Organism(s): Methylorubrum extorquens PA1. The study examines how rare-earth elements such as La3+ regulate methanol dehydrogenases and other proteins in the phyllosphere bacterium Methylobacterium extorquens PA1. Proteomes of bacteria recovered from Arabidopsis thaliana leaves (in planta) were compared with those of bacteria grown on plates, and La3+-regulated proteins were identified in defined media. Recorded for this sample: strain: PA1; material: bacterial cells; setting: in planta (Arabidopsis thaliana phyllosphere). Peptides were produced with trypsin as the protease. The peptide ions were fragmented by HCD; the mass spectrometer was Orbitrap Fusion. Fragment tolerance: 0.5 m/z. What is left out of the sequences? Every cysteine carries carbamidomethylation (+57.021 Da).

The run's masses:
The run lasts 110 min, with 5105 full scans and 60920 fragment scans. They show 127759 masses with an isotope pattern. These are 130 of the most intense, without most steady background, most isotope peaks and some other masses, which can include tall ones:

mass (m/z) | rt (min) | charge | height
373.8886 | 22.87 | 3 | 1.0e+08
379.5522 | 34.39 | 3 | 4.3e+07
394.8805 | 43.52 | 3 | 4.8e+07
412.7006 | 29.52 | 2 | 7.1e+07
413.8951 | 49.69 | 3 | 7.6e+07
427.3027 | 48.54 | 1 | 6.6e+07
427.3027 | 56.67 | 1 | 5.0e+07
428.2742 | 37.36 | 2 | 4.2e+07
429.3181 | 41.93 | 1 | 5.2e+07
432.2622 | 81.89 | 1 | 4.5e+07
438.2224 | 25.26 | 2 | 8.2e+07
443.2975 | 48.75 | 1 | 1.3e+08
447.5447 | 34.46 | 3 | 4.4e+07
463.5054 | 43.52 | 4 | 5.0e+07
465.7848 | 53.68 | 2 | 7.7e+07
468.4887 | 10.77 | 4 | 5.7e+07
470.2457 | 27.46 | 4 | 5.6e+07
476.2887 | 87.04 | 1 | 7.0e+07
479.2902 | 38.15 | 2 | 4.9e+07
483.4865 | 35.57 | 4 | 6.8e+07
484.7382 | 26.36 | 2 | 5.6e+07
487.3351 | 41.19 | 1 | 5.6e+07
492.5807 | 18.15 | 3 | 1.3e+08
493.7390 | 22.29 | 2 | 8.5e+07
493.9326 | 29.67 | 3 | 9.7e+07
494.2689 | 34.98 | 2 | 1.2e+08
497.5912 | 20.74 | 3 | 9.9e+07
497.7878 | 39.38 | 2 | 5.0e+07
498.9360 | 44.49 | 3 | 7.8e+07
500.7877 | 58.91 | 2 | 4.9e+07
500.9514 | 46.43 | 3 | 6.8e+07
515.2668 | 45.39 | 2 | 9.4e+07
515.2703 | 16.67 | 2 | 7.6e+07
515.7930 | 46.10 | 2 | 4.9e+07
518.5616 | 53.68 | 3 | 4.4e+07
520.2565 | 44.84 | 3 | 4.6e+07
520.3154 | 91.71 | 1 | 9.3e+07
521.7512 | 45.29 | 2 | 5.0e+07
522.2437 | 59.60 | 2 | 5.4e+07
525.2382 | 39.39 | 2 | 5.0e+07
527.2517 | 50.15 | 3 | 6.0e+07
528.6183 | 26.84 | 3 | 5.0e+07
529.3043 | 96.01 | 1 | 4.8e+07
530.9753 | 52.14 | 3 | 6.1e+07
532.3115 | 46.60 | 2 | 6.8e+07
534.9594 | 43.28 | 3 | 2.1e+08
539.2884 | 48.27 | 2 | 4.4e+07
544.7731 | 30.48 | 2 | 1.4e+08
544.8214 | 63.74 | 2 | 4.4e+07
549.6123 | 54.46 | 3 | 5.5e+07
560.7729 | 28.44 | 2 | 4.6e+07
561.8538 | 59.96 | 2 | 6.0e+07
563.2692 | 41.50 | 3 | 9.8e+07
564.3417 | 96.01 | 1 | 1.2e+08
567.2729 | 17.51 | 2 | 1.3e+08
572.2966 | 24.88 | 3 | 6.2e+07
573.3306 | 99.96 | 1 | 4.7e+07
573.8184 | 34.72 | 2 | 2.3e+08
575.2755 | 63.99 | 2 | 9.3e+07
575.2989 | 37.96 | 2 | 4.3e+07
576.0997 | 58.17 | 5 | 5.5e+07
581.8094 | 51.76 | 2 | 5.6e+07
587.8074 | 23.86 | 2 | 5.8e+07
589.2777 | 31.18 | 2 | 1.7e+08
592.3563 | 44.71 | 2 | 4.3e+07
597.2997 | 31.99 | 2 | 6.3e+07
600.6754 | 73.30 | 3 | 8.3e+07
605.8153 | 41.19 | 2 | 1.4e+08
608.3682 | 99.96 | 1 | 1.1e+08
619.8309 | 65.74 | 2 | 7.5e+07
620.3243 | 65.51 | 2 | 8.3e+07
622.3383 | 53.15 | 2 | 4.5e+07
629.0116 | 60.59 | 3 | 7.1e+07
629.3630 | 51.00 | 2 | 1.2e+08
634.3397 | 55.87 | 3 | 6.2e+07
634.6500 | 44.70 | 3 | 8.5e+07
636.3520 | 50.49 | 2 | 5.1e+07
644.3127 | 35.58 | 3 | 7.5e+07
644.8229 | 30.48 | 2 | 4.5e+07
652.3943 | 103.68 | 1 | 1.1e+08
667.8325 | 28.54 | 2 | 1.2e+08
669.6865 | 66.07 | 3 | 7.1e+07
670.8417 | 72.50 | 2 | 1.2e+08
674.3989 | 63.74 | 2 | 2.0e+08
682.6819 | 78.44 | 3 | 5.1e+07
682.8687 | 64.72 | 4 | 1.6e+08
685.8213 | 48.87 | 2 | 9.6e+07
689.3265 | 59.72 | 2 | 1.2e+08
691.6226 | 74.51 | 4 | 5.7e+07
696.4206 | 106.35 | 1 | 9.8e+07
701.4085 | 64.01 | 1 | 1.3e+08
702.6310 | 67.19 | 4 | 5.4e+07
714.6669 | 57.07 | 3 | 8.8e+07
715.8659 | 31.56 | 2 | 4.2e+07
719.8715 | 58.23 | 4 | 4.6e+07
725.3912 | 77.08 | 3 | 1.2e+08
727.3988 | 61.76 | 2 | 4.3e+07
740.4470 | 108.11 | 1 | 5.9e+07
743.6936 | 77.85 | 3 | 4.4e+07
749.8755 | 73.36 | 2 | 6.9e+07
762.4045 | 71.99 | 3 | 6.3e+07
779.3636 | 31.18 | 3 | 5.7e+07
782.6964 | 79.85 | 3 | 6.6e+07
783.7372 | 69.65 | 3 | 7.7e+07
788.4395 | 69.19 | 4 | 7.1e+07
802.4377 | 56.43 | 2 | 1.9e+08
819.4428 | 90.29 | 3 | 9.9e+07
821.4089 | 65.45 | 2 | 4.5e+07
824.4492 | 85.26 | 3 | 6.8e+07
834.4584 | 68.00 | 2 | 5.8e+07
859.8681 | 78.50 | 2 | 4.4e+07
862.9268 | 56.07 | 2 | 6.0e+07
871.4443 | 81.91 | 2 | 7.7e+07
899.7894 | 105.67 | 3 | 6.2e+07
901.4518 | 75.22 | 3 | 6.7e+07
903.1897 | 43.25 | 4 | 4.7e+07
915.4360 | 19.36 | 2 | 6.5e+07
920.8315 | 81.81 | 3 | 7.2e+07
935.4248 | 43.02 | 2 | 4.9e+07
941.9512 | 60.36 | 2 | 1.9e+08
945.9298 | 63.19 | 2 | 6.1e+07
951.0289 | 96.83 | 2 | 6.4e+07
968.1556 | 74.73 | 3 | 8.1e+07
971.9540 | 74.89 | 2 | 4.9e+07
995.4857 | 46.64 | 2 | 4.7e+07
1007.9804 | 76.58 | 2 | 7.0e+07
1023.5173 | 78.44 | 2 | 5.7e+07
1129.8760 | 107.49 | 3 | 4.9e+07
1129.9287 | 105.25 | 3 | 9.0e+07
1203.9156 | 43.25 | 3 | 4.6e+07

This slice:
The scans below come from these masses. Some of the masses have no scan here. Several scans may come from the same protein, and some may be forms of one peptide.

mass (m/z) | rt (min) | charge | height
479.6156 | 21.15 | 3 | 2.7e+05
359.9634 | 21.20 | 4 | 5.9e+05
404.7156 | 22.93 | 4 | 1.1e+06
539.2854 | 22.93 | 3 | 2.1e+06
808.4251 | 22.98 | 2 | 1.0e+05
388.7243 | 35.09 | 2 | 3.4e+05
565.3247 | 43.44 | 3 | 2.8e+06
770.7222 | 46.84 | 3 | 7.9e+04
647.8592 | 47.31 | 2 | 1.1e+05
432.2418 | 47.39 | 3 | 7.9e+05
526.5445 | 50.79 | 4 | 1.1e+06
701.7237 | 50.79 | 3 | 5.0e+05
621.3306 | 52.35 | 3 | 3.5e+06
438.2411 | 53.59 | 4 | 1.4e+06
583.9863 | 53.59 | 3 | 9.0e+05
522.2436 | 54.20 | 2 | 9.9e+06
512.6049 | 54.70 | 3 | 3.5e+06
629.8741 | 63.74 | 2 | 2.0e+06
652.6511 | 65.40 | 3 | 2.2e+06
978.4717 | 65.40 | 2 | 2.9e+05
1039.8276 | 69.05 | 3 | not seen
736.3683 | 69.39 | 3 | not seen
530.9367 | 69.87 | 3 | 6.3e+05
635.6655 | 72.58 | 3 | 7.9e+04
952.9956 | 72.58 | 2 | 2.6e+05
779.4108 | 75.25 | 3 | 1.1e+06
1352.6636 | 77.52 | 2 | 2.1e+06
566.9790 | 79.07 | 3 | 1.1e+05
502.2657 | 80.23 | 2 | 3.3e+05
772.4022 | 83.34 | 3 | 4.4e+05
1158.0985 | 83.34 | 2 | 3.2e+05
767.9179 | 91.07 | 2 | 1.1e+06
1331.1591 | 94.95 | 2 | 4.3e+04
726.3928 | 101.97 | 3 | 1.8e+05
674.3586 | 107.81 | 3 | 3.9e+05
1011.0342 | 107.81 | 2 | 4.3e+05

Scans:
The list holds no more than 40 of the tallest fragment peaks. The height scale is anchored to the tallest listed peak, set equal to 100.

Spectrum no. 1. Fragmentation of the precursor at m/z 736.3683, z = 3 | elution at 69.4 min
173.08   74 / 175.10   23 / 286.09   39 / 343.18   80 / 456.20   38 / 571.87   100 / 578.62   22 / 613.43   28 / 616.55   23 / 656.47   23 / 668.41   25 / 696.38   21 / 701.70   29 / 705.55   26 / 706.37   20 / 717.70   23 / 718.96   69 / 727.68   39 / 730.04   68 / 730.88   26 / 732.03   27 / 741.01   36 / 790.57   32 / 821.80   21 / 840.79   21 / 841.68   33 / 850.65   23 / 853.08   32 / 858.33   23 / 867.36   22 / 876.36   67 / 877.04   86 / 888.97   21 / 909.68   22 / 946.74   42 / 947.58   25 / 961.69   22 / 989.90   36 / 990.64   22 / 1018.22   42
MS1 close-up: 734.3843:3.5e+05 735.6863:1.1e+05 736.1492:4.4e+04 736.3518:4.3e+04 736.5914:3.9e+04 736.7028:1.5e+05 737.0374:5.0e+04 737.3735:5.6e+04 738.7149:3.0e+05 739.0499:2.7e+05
Assignments: 175.10 -> y1 +R; 613.43 -> y5; 705.55 -> y13 2+; 741.01 -> y14 2+ +A; 790.57 -> y15 2+ +V; 840.79 -> y16 2+ +T; 876.36 -> y17 2+ +A; 961.69 -> y19 2+ +GI; 1018.22 -> y20 2+ +L; 173.08 -> b1 +[Carbamyl]-E; 286.09 -> b2 +L; 343.18 -> b3 +G; 456.20 -> b4 +I
Top hit: [Carbamyl]-ELGIATVAVHSTADADAMHVR, probability 0.90

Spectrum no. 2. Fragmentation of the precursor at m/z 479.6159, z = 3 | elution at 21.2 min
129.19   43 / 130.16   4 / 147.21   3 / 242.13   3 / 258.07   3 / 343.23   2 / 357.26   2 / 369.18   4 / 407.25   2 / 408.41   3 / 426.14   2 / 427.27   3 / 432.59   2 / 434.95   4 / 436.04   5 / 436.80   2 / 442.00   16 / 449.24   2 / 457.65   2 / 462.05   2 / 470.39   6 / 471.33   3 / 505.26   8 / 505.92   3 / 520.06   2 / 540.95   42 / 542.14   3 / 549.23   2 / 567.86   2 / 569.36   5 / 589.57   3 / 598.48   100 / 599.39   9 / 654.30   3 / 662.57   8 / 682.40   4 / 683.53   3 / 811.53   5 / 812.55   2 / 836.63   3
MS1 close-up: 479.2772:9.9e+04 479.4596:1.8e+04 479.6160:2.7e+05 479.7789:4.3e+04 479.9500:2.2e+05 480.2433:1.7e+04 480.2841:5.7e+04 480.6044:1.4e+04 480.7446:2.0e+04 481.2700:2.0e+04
Assignments: 369.18 -> y3 +PPR; 427.27 -> y7 2+; 505.26 -> y9 2+ +GV; 540.95 -> y10 2+ +A; 598.48 -> y11 2+ +D; 662.57 -> y12 2+ +K; 442.00 -> y12 3+; 242.13 -> b2 +LK; 357.26 -> b3 +D; 343.23 -> b7 2+
Top hit: LKDAGVTINRPPR, probability 0.99

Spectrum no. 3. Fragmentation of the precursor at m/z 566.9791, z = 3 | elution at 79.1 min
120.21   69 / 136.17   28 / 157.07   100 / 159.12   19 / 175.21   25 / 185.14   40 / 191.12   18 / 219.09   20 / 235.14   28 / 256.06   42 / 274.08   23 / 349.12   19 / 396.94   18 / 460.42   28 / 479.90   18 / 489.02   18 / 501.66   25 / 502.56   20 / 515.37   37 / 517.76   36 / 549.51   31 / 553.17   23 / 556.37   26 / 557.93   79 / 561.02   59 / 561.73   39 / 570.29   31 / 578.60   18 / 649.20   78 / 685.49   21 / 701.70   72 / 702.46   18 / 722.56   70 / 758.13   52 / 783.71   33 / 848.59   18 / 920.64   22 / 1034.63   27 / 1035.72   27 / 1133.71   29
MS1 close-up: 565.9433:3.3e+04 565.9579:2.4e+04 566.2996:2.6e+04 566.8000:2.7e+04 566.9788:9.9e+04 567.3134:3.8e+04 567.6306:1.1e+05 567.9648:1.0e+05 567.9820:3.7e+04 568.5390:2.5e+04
Assignments: 175.21 -> y1 +R; 848.59 -> y7; 460.42 -> y8 2+ +A; 1034.63 -> y9 +D; 517.76 -> y9 2+; 1133.71 -> y10 +V; 722.56 -> y12 2+ +FY; 758.13 -> y13 2+ +A; 185.14 -> b2 +AL; 157.07 -> y1-H2O or a2; 649.20 -> y11 2+ or b12 2+; 561.02 -> prec-H2O 3+; 120.21 -> Imm-F; 136.17 -> Imm-Y
Top hit: ALAFYVDAFGLKEVR, probability 0.99

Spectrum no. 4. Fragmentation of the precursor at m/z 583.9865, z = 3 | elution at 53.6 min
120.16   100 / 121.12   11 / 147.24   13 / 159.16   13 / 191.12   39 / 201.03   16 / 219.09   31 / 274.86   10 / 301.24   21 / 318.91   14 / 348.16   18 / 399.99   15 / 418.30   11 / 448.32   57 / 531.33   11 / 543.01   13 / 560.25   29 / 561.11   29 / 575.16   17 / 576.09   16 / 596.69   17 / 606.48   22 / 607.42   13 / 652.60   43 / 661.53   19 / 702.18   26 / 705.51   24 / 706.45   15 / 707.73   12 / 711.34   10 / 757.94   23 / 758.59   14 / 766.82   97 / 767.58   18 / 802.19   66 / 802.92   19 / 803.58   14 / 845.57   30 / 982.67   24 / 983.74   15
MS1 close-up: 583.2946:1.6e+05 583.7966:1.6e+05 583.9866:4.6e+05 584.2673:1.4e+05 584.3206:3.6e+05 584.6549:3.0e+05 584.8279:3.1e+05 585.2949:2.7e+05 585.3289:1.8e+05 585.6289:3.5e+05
Assignments: 147.24 -> y1 +K; 301.24 -> y3 +GP; 845.57 -> y8; 982.67 -> y9 +H; 652.60 -> y12 2+ +LAH; 702.18 -> y13 2+ +V; 766.82 -> y14 2+ +E; 802.19 -> y15 2+ +A; 219.09 -> b2 +FA; 348.16 -> b3 +E; 802.92 -> b15 2+; 201.03 -> b2-H2O; 191.12 -> a2; 560.25 -> b5 or y10 2+; 120.16 -> Imm-F; 983.74 -> y9 isotope
Top hit: FAEVLAHHNIGFIGPK, probability 0.99

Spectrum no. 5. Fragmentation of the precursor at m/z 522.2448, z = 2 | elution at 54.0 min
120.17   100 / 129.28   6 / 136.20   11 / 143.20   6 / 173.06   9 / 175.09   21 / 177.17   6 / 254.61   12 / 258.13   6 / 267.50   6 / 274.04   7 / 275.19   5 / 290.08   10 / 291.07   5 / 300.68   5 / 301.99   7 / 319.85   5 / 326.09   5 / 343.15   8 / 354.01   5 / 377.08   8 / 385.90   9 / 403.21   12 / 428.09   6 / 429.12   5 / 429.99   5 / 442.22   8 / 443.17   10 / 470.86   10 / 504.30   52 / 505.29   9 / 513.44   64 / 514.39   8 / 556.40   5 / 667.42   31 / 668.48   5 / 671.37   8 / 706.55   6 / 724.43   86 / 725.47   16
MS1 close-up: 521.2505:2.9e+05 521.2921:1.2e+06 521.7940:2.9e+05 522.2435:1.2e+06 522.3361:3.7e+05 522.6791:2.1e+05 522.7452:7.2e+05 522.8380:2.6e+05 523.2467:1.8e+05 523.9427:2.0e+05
Assignments: -
Top hit: no reliable match

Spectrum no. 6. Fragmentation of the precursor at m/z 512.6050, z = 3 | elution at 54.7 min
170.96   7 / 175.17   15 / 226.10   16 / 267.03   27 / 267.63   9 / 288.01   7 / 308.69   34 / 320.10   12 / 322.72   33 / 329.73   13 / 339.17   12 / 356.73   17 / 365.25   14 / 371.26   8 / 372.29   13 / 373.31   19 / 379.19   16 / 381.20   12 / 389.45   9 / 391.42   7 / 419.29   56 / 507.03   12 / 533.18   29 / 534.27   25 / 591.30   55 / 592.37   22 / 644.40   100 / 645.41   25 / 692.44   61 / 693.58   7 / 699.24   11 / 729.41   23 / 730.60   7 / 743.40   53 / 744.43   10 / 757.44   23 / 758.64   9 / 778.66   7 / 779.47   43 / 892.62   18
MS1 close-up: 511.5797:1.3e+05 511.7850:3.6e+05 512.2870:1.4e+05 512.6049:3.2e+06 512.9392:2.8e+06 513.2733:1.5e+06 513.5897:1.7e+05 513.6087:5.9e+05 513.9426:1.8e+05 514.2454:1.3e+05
Assignments: 175.17 -> y1 +R; 534.27 -> y4 +DML; 267.63 -> y4 2+; 591.30 -> y5 +G; 692.44 -> y6 +T; 779.47 -> y7 +S; 892.62 -> y8 +L; 320.10 -> b2 +YR; 644.40 -> b5 +VPQ; 322.72 -> b5 2+; 757.44 -> b6 +L; 379.19 -> b6 2+; 381.20 -> y7-H2O 2+; 391.42 -> a3; 419.29 -> y3 or b3; 507.03 -> prec-H2O 3+; 592.37 -> y5 isotope; 645.41 -> b5 isotope; 693.58 -> y6 isotope
Top hit: YRVPQLSTGDMLR, probability 0.99

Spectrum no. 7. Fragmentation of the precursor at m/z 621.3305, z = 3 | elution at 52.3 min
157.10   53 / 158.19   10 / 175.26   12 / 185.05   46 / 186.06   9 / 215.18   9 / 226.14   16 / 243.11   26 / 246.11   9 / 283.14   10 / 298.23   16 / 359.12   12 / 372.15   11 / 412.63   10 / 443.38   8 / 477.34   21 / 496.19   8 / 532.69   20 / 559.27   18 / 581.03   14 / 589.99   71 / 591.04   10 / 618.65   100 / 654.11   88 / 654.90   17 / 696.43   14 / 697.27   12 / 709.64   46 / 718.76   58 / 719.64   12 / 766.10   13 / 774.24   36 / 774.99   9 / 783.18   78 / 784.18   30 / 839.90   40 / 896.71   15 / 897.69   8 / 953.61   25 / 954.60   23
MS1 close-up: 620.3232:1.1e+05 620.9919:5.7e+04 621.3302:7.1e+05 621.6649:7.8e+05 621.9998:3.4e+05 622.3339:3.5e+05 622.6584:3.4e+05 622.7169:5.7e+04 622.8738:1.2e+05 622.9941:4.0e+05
Assignments: 175.26 -> y1 +R; 246.11 -> y2 +A; 359.12 -> y3 +I; 559.27 -> y5 +AE; 696.43 -> y6 +H; 953.61 -> y9 +GLS; 477.34 -> y9 2+; 589.99 -> y11 2+ +PQ; 618.65 -> y12 2+ +G; 412.63 -> y12 3+; 654.11 -> y13 2+ +A; 718.76 -> y14 2+ +E; 839.90 -> y16 2+ +LE; 185.05 -> b2 +AL; 298.23 -> b3 +L; 581.03 -> y11-H2O 2+; 157.10 -> a2 or y1-H2O; 783.18 -> y15 2+ or y7
Top hit: ALLEEAGPQGLSHAEIAR, probability 0.99

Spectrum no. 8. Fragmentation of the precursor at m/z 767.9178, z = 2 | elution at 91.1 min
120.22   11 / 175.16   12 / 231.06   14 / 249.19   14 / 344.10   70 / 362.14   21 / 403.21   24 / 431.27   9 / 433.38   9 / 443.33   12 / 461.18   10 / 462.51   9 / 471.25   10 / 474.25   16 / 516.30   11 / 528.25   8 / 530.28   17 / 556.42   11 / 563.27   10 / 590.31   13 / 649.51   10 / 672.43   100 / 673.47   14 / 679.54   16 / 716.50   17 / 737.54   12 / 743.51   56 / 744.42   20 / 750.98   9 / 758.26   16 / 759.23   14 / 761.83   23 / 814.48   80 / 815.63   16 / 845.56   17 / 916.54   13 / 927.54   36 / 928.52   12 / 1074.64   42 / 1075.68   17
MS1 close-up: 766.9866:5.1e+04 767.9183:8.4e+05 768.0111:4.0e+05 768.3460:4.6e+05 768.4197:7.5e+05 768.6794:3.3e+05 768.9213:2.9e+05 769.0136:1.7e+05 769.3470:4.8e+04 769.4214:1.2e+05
Assignments: 175.16 -> y1 +R; 403.21 -> y3 +VE; 672.43 -> y6 +PGD; 743.51 -> y7 +A; 814.48 -> y8 +A; 927.54 -> y9 +L; 1074.64 -> y10 +F; 249.19 -> b2 +FT; 362.14 -> b3 +L; 443.33 -> b4-H2O; 590.31 -> b5-H2O; 845.56 -> b8-H2O; 433.38 -> a4; 673.47 -> y6 isotope; 744.42 -> y7 isotope; 815.63 -> y8 isotope; 928.52 -> y9 isotope; 1075.68 -> y10 isotope
Top hit: FTLVFLAAPGDVER, probability 0.99

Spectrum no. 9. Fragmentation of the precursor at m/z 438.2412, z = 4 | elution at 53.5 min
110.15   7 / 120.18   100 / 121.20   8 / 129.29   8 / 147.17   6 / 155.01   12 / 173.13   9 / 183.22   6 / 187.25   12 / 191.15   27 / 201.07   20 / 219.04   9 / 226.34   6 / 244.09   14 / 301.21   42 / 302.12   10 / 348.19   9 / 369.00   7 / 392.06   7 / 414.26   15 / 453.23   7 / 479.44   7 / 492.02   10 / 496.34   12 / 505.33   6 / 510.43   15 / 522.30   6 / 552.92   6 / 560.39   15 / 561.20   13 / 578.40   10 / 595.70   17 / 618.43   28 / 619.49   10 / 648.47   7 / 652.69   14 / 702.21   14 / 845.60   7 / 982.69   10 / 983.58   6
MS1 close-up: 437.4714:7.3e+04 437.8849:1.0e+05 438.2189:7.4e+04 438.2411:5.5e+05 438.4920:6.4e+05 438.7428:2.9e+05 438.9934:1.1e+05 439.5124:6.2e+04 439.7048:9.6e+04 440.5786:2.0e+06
Same neutral mass as scan 4, in a different charge state and at about the same time. The peaks in common include scan 4's b2, b3, y1, y3, y8, y9, y12 2+ and y13 2+.
Assignments: 147.17 -> y1 +K; 244.09 -> y2 +P; 301.21 -> y3 +G; 414.26 -> y4 +I; 618.43 -> y6 +GF; 845.60 -> y8 +NI; 982.69 -> y9 +H; 492.02 -> y9 2+; 652.69 -> y12 2+ +LAH; 702.21 -> y13 2+ +V; 219.04 -> b2 +FA; 348.19 -> b3 +E; 453.23 -> b8 2+; 510.43 -> b9 2+ +N; 201.07 -> b2-H2O; 191.15 -> a2; 560.39 -> b5 or y10 2+; 595.70 -> b11 2+ or y11 2+; 110.15 -> Imm-H; 120.18 -> Imm-F; 619.49 -> y6 isotope; 983.58 -> y9 isotope
Top hit: FAEVLAHHNIGFIGPK, probability 0.99

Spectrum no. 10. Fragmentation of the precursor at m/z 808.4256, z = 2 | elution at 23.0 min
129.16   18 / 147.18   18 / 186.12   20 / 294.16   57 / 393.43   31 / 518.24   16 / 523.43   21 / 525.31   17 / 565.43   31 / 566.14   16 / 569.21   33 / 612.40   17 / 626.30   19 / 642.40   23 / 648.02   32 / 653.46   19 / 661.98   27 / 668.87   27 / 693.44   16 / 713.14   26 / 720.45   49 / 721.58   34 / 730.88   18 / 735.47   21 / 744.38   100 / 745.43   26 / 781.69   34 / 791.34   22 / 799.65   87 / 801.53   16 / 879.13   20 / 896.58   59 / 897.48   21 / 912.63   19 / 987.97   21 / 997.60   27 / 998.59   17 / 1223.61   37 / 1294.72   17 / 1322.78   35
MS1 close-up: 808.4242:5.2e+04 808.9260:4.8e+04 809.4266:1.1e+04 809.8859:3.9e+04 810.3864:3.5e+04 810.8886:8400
Assignments: 147.18 -> y1 +K; 294.16 -> y2 +F; 393.43 -> y3 +V; 720.45 -> y6 +TPE; 186.12 -> b2 +GQ; 781.69 -> b7; 896.58 -> b8 +D; 997.60 -> b9 +T; 1223.61 -> b11 +PE; 612.40 -> b11 2+; 1322.78 -> b12 +V; 661.98 -> b12 2+; 735.47 -> b13 2+ +F; 129.16 -> y1-H2O; 1294.72 -> a12; 799.65 -> prec-H2O 2+; 897.48 -> b8 isotope; 998.59 -> b9 isotope
Top hit: GQPVRKDDTPEVFK, probability 0.99

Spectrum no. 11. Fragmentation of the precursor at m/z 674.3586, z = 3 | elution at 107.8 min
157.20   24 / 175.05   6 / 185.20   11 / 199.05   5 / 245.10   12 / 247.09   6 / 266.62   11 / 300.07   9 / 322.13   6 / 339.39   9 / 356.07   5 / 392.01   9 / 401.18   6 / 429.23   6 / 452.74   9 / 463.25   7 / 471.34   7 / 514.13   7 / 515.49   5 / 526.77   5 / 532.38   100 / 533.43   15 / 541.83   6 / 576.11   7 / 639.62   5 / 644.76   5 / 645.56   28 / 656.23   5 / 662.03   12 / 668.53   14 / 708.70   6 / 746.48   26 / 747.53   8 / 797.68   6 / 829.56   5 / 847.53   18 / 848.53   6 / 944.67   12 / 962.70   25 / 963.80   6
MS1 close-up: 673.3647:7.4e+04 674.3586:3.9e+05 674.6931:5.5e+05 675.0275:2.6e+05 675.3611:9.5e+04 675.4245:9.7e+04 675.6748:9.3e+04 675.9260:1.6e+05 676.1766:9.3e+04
Assignments: 175.05 -> y1 +R; 322.13 -> y2 +F; 532.38 -> y4 +PL; 266.62 -> y4 2+; 645.56 -> y5 +L; 746.48 -> y6 +T; 847.53 -> y7 +T; 962.70 -> y8 +D; 185.20 -> b2 +AL; 300.07 -> b3 +D; 429.23 -> b4 +E; 576.11 -> b5 +F; 829.56 -> y7-H2O; 944.67 -> y8-H2O; 157.20 -> a2 or y1-H2O; 668.53 -> prec-H2O 3+; 533.43 -> y4 isotope; 747.53 -> y6 isotope; 848.53 -> y7 isotope; 963.80 -> y8 isotope
Top hit: ALDEFVVDGIDTTLPLFR, probability 0.99

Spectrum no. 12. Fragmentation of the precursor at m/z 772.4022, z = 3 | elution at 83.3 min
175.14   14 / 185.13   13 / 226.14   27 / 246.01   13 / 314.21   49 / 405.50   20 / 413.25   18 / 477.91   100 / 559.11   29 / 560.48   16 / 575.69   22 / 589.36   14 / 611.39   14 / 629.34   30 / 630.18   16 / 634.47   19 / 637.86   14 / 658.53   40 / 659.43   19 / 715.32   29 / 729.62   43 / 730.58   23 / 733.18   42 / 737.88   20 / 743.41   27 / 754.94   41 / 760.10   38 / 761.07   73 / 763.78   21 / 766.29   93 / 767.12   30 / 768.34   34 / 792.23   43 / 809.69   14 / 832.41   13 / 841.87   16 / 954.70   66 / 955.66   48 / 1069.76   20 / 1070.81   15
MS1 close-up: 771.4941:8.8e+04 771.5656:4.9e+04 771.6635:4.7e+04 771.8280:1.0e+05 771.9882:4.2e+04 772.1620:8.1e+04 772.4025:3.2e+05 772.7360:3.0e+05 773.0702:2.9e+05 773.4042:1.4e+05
Assignments: 175.14 -> y1 +R; 658.53 -> y6; 729.62 -> y7 +A; 954.70 -> y9 +PQ; 477.91 -> y9 2+; 1069.76 -> y10 +D; 743.41 -> y14 2+; 792.23 -> y15 2+ +P; 841.87 -> y16 2+ +V; 634.47 -> b7; 659.43 -> y6 isotope; 730.58 -> y7 isotope; 955.66 -> y9 isotope; 1070.81 -> y10 isotope
Top hit: YGSAALAVPTDVTDPQAVEALAR, probability 0.90

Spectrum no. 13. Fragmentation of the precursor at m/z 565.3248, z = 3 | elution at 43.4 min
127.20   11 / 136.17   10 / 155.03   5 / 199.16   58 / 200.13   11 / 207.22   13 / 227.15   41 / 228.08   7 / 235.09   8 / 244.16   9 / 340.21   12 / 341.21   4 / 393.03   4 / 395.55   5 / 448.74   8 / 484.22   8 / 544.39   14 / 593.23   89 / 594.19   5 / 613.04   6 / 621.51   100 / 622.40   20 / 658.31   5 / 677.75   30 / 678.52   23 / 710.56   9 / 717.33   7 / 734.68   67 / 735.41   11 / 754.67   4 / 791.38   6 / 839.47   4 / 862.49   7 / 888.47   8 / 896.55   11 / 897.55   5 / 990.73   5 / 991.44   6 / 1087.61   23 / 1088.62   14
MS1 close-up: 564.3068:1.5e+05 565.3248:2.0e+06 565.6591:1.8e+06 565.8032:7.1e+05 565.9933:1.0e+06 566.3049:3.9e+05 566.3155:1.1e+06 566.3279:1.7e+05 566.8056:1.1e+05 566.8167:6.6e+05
Assignments: 862.49 -> y8; 990.73 -> y10 +GA; 1087.61 -> y11 +P; 544.39 -> y11 2+; 593.23 -> y12 2+ +P; 621.51 -> y13 2+ +G; 677.75 -> y14 2+ +L; 734.68 -> y15 2+ +L; 791.38 -> y16 2+ +I; 227.15 -> b2 +II; 340.21 -> b3 +L; 199.16 -> a2; 1088.62 -> y11 isotope
Top hit: IILLGPPGAGKGTQSER, probability 0.99

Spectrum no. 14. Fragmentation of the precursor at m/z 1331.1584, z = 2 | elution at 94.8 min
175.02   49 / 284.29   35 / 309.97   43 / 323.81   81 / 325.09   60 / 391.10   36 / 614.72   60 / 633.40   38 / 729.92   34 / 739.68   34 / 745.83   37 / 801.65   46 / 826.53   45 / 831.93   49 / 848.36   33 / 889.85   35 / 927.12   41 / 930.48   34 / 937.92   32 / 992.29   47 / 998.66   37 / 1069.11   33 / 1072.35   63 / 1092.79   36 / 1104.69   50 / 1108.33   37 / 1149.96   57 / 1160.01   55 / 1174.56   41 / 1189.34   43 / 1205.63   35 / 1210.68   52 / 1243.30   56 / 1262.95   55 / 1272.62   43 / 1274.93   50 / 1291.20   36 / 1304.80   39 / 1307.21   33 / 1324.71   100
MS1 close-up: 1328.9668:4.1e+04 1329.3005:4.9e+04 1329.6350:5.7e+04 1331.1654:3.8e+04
Assignments: 175.02 -> y1 +R; 826.53 -> y8; 998.66 -> y10 +AT; 1092.79 -> b10; 1205.63 -> b11 +L; 1304.80 -> b12 +V; 633.40 -> b5-H2O
Top hit: ICTFEASPDALVMQVATPDPAGLTR with an M+1 precursor, probability 0.90

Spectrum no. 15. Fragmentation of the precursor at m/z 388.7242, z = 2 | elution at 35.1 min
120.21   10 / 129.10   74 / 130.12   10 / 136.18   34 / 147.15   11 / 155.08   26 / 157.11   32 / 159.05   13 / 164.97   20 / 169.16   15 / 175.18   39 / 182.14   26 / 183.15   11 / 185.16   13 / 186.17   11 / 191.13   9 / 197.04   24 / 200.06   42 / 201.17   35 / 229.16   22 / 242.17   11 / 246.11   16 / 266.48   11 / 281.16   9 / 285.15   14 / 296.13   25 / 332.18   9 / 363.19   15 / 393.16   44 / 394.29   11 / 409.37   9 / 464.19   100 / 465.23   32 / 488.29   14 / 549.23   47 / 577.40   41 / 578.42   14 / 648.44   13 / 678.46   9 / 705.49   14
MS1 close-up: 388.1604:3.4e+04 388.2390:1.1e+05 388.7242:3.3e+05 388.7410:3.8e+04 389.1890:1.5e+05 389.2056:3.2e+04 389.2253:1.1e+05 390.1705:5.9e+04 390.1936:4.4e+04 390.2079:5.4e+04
Assignments: 175.18 -> y1 +R; 246.11 -> y2 +A; 393.16 -> y3 +F; 464.19 -> y4 +A; 577.40 -> y5 +L; 648.44 -> y6 +A; 705.49 -> y7 +G; 129.10 -> b2 +AG; 200.06 -> b3 +A; 157.11 -> y1-H2O; 229.16 -> y2-NH3; 182.14 -> b3-H2O; 120.21 -> Imm-F; 394.29 -> y3 isotope; 465.23 -> y4 isotope; 578.42 -> y5 isotope
Top hit: AGALAFAR, probability 0.90; or AGAIAFAR, probability 0.10

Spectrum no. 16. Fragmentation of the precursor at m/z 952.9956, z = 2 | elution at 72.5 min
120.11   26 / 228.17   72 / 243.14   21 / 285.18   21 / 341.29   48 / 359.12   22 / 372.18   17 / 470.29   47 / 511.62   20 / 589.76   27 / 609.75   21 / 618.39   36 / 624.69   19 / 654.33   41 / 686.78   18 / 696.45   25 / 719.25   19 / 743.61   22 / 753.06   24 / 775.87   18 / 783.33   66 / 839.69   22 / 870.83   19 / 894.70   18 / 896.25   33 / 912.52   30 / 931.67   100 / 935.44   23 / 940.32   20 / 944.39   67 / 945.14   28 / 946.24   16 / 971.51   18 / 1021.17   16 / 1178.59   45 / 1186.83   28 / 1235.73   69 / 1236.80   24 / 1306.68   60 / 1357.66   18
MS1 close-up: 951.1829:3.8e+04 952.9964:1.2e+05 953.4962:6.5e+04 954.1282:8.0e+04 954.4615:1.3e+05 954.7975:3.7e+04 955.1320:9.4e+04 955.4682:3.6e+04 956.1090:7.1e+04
Compared with scan 7, the neutral mass is about 43.01 Da heavier. Shared peaks include scan 7's y3, y6, y11 2+, y12 2+, y13 2+ and y16 2+. Shifted by that mass: scan 7's b2 to 228.17, b3 to 341.29.
Assignments: 359.12 -> y3 +IAR; 696.45 -> y6 +HAE; 783.33 -> y7 +S; 1178.59 -> y11; 589.76 -> y11 2+; 1235.73 -> y12 +G; 618.39 -> y12 2+; 1306.68 -> y13 +A; 654.33 -> y13 2+; 839.69 -> y16 2+ +LEE; 228.17 -> b2 +[Carbamyl]-AL; 341.29 -> b3 +L; 470.29 -> b4 +E; 896.25 -> y17 2+ or y8; 935.44 -> b9-NH3 or y9-H2O; 944.39 -> prec-H2O 2+; 1236.80 -> y12 isotope
Top hit: [Carbamyl]-ALLEEAGPQGLSHAEIAR, probability 0.85; or something unlisted, probability 0.15

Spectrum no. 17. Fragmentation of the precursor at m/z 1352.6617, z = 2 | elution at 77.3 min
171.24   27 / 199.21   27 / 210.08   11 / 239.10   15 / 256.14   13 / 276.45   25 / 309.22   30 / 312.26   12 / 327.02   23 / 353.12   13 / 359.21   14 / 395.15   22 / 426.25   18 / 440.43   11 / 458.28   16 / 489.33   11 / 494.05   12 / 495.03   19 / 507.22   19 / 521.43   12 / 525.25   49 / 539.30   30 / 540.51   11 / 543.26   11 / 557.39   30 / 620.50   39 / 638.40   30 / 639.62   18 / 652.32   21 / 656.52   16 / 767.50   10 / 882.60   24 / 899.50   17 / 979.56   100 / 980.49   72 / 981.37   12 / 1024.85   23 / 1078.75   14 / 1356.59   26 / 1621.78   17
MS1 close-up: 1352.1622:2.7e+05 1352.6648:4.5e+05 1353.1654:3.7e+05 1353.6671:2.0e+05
Assignments: -
Top hit: none found

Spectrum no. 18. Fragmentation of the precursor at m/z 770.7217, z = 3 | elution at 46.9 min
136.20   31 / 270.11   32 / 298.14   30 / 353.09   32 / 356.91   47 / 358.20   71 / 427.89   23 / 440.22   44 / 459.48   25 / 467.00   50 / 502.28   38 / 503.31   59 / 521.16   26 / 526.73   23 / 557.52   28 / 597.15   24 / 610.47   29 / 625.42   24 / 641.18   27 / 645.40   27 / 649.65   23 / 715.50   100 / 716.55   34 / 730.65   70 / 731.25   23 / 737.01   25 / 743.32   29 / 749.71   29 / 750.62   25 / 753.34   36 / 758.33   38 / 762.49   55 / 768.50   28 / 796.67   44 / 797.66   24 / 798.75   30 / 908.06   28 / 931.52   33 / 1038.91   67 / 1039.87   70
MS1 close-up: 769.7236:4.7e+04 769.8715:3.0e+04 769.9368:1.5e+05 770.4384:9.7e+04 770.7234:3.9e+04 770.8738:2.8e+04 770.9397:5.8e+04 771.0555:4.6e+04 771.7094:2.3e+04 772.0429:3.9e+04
Assignments: 503.31 -> y4; 715.50 -> y6 +PD; 358.20 -> y6 2+; 931.52 -> y8 +TD; 758.33 -> y15 2+; 270.11 -> b2 +RL; 440.22 -> b4 +GI; 796.67 -> b7 +PCV; 641.18 -> b13 2+; 768.50 -> a7; 798.75 -> b16 2+ or y16-H2O 2+; 716.55 -> y6 isotope; 797.66 -> b7 isotope
Top hit: RLGIPCVPGSEGGVTDPDEAKR, probability 0.90

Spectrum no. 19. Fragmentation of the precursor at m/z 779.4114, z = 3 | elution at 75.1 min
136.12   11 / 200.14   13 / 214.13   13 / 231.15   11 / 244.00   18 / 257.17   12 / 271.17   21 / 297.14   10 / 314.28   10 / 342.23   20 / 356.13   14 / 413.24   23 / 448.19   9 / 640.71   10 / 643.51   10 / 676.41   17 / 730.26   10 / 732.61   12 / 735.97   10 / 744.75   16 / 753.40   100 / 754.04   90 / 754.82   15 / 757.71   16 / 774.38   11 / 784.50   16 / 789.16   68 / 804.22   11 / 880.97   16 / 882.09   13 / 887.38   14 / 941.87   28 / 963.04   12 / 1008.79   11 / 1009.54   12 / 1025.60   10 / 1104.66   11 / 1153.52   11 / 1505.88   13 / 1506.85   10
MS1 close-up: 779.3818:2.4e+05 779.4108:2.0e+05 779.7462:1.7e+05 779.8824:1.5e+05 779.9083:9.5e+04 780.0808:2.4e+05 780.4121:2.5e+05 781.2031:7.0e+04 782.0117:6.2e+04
Assignments: 643.51 -> y6; 774.38 -> y7 +M; 887.38 -> y8 +L; 1153.52 -> y10 +EH; 676.41 -> y12 2+ +PT; 1505.88 -> y14 +PG; 753.40 -> y14 2+; 789.16 -> y15 2+ +A; 880.97 -> y17 2+ +AL; 271.17 -> b3 +AAQ; 342.23 -> b4 +A; 413.24 -> b5 +A; 314.28 -> a4; 136.12 -> Imm-Y; 1506.85 -> y14 isotope
Top hit: AAQAAYALAPGPTEHLMGLALNR, probability 0.99

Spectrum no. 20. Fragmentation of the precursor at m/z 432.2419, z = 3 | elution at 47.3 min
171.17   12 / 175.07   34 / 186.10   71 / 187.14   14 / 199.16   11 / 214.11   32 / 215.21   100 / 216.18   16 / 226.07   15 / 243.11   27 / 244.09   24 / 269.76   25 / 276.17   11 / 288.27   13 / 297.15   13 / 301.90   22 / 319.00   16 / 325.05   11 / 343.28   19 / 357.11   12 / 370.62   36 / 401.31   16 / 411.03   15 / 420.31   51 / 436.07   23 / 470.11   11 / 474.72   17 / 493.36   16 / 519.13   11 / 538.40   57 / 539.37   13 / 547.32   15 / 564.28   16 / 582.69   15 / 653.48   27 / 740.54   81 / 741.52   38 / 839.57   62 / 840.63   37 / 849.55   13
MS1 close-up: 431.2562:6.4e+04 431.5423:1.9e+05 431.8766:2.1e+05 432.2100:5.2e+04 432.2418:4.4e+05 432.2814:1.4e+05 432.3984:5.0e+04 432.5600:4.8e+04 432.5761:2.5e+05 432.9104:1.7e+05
Assignments: 175.07 -> y1 +R; 288.27 -> y2 +L; 401.31 -> y3 +L; 538.40 -> y4 +H; 653.48 -> y5 +D; 740.54 -> y6 +S; 839.57 -> y7 +V; 420.31 -> y7 2+; 470.11 -> y8 2+ +V; 243.11 -> b2 +LE; 357.11 -> b3 +N; 215.21 -> a2; 370.62 -> y6 2+ or b7-H2O 2+; 539.37 -> y4 isotope; 741.52 -> y6 isotope; 840.63 -> y7 isotope
Top hit: LENVVSDHLLR, probability 0.99

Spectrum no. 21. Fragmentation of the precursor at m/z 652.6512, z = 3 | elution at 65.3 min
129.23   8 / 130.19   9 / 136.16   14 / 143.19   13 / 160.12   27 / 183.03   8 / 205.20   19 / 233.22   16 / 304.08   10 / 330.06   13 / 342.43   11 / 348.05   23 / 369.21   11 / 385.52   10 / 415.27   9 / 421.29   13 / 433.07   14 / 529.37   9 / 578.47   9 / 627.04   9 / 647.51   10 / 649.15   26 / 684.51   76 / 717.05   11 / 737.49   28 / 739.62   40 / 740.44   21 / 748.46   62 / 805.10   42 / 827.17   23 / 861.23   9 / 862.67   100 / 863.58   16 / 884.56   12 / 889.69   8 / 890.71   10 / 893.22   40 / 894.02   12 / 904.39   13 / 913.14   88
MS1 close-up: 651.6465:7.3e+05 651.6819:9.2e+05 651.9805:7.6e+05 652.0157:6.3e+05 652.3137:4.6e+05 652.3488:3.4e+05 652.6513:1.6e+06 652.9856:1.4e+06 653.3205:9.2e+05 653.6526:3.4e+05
Assignments: 889.69 -> y8; 649.15 -> y11 2+ +EYD; 684.51 -> y12 2+ +A; 748.46 -> y13 2+ +Q; 805.10 -> y14 2+ +L; 862.67 -> y15 2+ +D; 913.14 -> y16 2+ +T; 233.22 -> b2 +MT; 348.05 -> b3 +D; 529.37 -> y5-H2O; 739.62 -> y13-H2O 2+; 205.20 -> a2; 433.07 -> y11 3+ or a4; 136.16 -> Imm-Y
Top hit: MTDLQAEYDRVSGELTK, probability 0.90

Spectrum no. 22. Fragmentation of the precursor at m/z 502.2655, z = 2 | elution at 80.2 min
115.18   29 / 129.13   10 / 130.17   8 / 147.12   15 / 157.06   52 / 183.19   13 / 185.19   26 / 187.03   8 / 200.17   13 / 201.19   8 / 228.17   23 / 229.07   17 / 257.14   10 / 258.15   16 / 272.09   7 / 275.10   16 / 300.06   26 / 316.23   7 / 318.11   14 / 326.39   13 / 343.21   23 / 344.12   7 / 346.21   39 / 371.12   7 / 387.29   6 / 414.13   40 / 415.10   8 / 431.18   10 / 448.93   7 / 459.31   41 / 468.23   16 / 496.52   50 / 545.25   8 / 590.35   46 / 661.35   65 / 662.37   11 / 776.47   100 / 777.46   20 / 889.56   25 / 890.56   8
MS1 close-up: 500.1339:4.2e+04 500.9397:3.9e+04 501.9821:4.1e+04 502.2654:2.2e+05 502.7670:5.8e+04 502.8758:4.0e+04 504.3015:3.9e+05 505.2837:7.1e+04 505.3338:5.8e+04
Assignments: 147.12 -> y1 +K; 275.10 -> y2 +Q; 346.21 -> y3 +A; 459.31 -> y4 +L; 590.35 -> y5 +M; 661.35 -> y6 +A; 776.47 -> y7 +D; 889.56 -> y8 +L; 115.18 -> b1 +[Carbamyl]-A; 228.17 -> b2 +L; 343.21 -> b3 +D; 414.13 -> b4 +A; 545.25 -> b5 +M; 129.13 -> y1-H2O; 257.14 -> y2-H2O; 258.15 -> y2-NH3; 200.17 -> a2; 415.10 -> b4 isotope; 662.37 -> y6 isotope; 777.46 -> y7 isotope; 890.56 -> y8 isotope
Top hit: [Carbamyl]-ALDAMLAQK, probability 0.90

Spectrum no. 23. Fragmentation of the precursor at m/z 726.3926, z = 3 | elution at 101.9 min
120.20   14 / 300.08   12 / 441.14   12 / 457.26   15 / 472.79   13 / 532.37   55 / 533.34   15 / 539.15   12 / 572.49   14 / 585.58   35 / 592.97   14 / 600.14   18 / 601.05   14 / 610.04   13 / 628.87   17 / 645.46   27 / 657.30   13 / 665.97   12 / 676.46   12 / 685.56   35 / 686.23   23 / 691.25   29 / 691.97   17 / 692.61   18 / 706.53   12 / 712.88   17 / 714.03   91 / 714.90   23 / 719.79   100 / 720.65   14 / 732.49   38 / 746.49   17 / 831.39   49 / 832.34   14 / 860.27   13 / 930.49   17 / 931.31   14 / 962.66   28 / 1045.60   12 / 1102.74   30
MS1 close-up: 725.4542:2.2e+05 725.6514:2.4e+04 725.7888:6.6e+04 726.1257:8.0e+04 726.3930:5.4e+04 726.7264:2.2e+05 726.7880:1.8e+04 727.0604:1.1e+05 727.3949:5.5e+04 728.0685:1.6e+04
Against scan 11, this peptide measures about 156.10 Da heavier. Recurring here: scan 11's y4, y5, y6 and y8. Shifted by that mass: scan 11's b4 to 585.58 (b5 here), b5 to 732.49 (b6 here).
Assignments: 532.37 -> y4; 645.46 -> y5 +L; 746.49 -> y6 +T; 962.66 -> y8 +DT; 585.58 -> b5; 732.49 -> b6 +F; 831.39 -> b7 +V; 930.49 -> b8 +V; 1045.60 -> b9 +D; 1102.74 -> b10 +G; 665.97 -> b12 2+ +ID; 120.20 -> Imm-F; 533.34 -> y4 isotope; 832.34 -> b7 isotope
Top hit: RALDEFVVDGIDTTLPLFR, probability 0.99

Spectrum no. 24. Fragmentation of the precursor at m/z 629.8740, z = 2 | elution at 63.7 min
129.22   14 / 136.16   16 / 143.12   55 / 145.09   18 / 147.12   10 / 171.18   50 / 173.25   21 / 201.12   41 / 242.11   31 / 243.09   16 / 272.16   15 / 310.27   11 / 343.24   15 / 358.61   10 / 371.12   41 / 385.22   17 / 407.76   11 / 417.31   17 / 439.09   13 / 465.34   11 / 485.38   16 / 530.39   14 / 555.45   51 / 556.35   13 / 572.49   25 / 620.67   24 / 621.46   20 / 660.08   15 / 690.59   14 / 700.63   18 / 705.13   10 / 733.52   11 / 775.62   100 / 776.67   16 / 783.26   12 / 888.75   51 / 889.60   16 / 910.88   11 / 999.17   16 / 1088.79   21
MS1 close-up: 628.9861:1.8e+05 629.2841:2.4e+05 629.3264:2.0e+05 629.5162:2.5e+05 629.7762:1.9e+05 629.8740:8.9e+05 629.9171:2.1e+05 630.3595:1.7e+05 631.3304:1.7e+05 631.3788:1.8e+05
Assignments: 147.12 -> y1 +K; 555.45 -> y5; 775.62 -> y7 +GY; 888.75 -> y8 +I; 1088.79 -> y10 +AE; 171.18 -> b2 +VA; 242.11 -> b3 +A; 371.12 -> b4 +E; 129.22 -> y1-H2O; 143.12 -> a2; 343.24 -> a4; 136.16 -> Imm-Y; 556.35 -> y5 isotope; 776.67 -> y7 isotope; 889.60 -> y8 isotope
Top hit: VAAEIGYPVLVK, probability 0.99

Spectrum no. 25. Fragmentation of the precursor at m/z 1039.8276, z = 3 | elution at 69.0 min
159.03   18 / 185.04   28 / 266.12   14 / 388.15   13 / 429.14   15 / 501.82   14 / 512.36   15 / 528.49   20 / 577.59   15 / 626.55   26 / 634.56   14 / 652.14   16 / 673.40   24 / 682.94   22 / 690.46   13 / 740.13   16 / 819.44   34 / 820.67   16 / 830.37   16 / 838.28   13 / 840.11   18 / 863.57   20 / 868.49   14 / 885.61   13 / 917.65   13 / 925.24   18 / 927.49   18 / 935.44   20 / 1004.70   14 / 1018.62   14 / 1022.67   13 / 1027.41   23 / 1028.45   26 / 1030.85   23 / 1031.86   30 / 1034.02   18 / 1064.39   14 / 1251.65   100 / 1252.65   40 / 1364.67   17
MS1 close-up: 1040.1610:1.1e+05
Assignments: -
Top hit: no confident match

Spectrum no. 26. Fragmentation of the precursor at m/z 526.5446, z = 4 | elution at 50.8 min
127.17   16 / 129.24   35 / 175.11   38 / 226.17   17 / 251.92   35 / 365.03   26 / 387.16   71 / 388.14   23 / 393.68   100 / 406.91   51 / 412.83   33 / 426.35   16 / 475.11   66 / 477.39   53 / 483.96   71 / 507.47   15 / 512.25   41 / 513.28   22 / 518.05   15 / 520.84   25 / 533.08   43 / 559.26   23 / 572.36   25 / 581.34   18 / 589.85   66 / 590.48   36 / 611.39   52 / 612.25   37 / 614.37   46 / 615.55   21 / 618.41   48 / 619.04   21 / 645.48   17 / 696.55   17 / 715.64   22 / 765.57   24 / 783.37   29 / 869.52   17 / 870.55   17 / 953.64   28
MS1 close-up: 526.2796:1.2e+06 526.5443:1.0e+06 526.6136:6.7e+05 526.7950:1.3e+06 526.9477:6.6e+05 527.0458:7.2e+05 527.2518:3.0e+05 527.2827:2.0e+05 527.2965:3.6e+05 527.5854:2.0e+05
Relative to scan 7, the neutral mass is about 241.18 Da heavier. The peaks in common include that scan's y1, y5, y6, y9, y9 2+, y11 2+, y12 2+ and y12 3+. Shifted by that mass: that scan's b2 to 426.35 (b4 here).
Assignments: 175.11 -> y1 +R; 559.26 -> y5; 696.55 -> y6 +H; 783.37 -> y7 +S; 953.64 -> y9 +GL; 477.39 -> y9 2+; 589.85 -> y11 2+ +PQ; 393.68 -> y11 3+; 618.41 -> y12 2+ +G; 412.83 -> y12 3+; 426.35 -> b4; 512.25 -> b10 2+
Top hit: LKALLEEAGPQGLSHAEIAR, probability 0.90

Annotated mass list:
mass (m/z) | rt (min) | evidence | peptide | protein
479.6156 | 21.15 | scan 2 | LKDAGVTINRPPR | Lactoylglutathione lyase (A0A1S1P438)
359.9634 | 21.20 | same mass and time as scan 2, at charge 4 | LKDAGVTINRPPR | Lactoylglutathione lyase (A0A1S1P438)
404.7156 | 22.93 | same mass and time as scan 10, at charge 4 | GQPVRKDDTPEVFK | adk
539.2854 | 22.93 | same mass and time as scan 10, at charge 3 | GQPVRKDDTPEVFK | adk
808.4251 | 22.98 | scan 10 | GQPVRKDDTPEVFK | adk
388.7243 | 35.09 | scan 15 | AGALAFAR | Short-chain dehydrogenase (A0A1S1P5N9)
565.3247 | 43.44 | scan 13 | IILLGPPGAGKGTQSER | adk
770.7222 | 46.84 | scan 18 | RLGIPCVPGSEGGVTDPDEAKR | accC
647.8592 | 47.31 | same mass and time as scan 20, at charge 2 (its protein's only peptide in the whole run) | LENVVSDHLLR | DUF2218 domain-containing protein (A0AAX3WB42) (rests on one peptide)
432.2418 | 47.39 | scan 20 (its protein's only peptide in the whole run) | LENVVSDHLLR | DUF2218 domain-containing protein (A0AAX3WB42) (rests on one peptide)
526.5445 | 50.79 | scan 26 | LKALLEEAGPQGLSHAEIAR | Uncharacterized protein (A0A2N9AJ76)
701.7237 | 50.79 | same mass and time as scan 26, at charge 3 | LKALLEEAGPQGLSHAEIAR | Uncharacterized protein (A0A2N9AJ76)
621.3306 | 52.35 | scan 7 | ALLEEAGPQGLSHAEIAR | Uncharacterized protein (A0A2N9AJ76)
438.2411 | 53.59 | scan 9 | FAEVLAHHNIGFIGPK | accC
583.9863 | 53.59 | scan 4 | FAEVLAHHNIGFIGPK | accC
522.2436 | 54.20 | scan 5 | unknown | -
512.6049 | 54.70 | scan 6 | YRVPQLSTGDMLR | adk
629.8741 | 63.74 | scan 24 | VAAEIGYPVLVK | accC
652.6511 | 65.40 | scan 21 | MTDLQAEYDRVSGELTK | Uncharacterized protein (A0A2N9AJ76)
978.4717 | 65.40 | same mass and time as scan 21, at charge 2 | MTDLQAEYDRVSGELTK | Uncharacterized protein (A0A2N9AJ76)
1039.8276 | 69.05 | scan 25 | unknown | -
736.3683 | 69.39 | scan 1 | [Carbamyl]-ELGIATVAVHSTADADAMHVR | accC
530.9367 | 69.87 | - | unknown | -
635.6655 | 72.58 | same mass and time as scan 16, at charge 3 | [Carbamyl]-ALLEEAGPQGLSHAEIAR | Uncharacterized protein (A0A2N9AJ76)
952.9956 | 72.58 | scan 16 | [Carbamyl]-ALLEEAGPQGLSHAEIAR | Uncharacterized protein (A0A2N9AJ76)
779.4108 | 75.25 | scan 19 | AAQAAYALAPGPTEHLMGLALNR | Short-chain dehydrogenase (A0A1S1P5N9)
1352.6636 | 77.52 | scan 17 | unknown | -
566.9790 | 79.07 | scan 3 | ALAFYVDAFGLKEVR | Lactoylglutathione lyase (A0A1S1P438)
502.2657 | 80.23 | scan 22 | [Carbamyl]-ALDAMLAQK | adk
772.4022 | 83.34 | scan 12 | YGSAALAVPTDVTDPQAVEALAR | Short-chain dehydrogenase (A0A1S1P5N9)
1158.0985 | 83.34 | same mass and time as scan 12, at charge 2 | YGSAALAVPTDVTDPQAVEALAR | Short-chain dehydrogenase (A0A1S1P5N9)
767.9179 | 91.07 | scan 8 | FTLVFLAAPGDVER | Lactoylglutathione lyase (A0A1S1P438)
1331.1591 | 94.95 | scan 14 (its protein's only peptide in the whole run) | ICTFEASPDALVMQVATPDPAGLTR with an M+1 precursor | DUF2218 domain-containing protein (A0AAX3WB42) (rests on one peptide)
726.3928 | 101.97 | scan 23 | RALDEFVVDGIDTTLPLFR | accC
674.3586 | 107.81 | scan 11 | ALDEFVVDGIDTTLPLFR | accC
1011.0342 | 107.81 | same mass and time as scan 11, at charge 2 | ALDEFVVDGIDTTLPLFR | accC

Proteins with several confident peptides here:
- Scans 1, 4, 9, 11, 18, 23 and 24: 6 peptides of Biotin carboxylase (accC, A0A1S1P342, Methylorubrum extorquens). These scans cover residues 23-43, 91-106, 125-158 and 403-421 of its 455 residues.
- Scans 2, 3 and 8: 3 peptides of Lactoylglutathione lyase (BK022_19725, A0A1S1P438, Methylorubrum extorquens). These scans cover residues 16-30, 39-52 and 95-107 of its 146 residues.
- Scans 6, 10, 13 and 22: 4 peptides of Adenylate kinase (adk, A9W4R9, Methylorubrum extorquens). These scans cover residues 3-19, 24-36, 95-103 and 135-148 of its 200 residues.
- Scans 7, 16, 21 and 26: 3 peptides of Uncharacterized protein (TK0001_0789, A0A2N9AJ76, Methylorubrum extorquens). These scans cover residues 18-34 and 91-110 of its 173 residues.
- Scans 12, 15 and 19: 3 peptides of Short-chain dehydrogenase (BK022_08685, A0A1S1P5N9, Methylorubrum extorquens). These scans cover residues 21-28, 53-75 and 240-262 of its 330 residues.
- Scans 14 and 20: 2 peptides of DUF2218 domain-containing protein (KEC54_19070, A0AAX3WB42, Methylorubrum extorquens). These scans cover residues 46-81 of its 97 residues.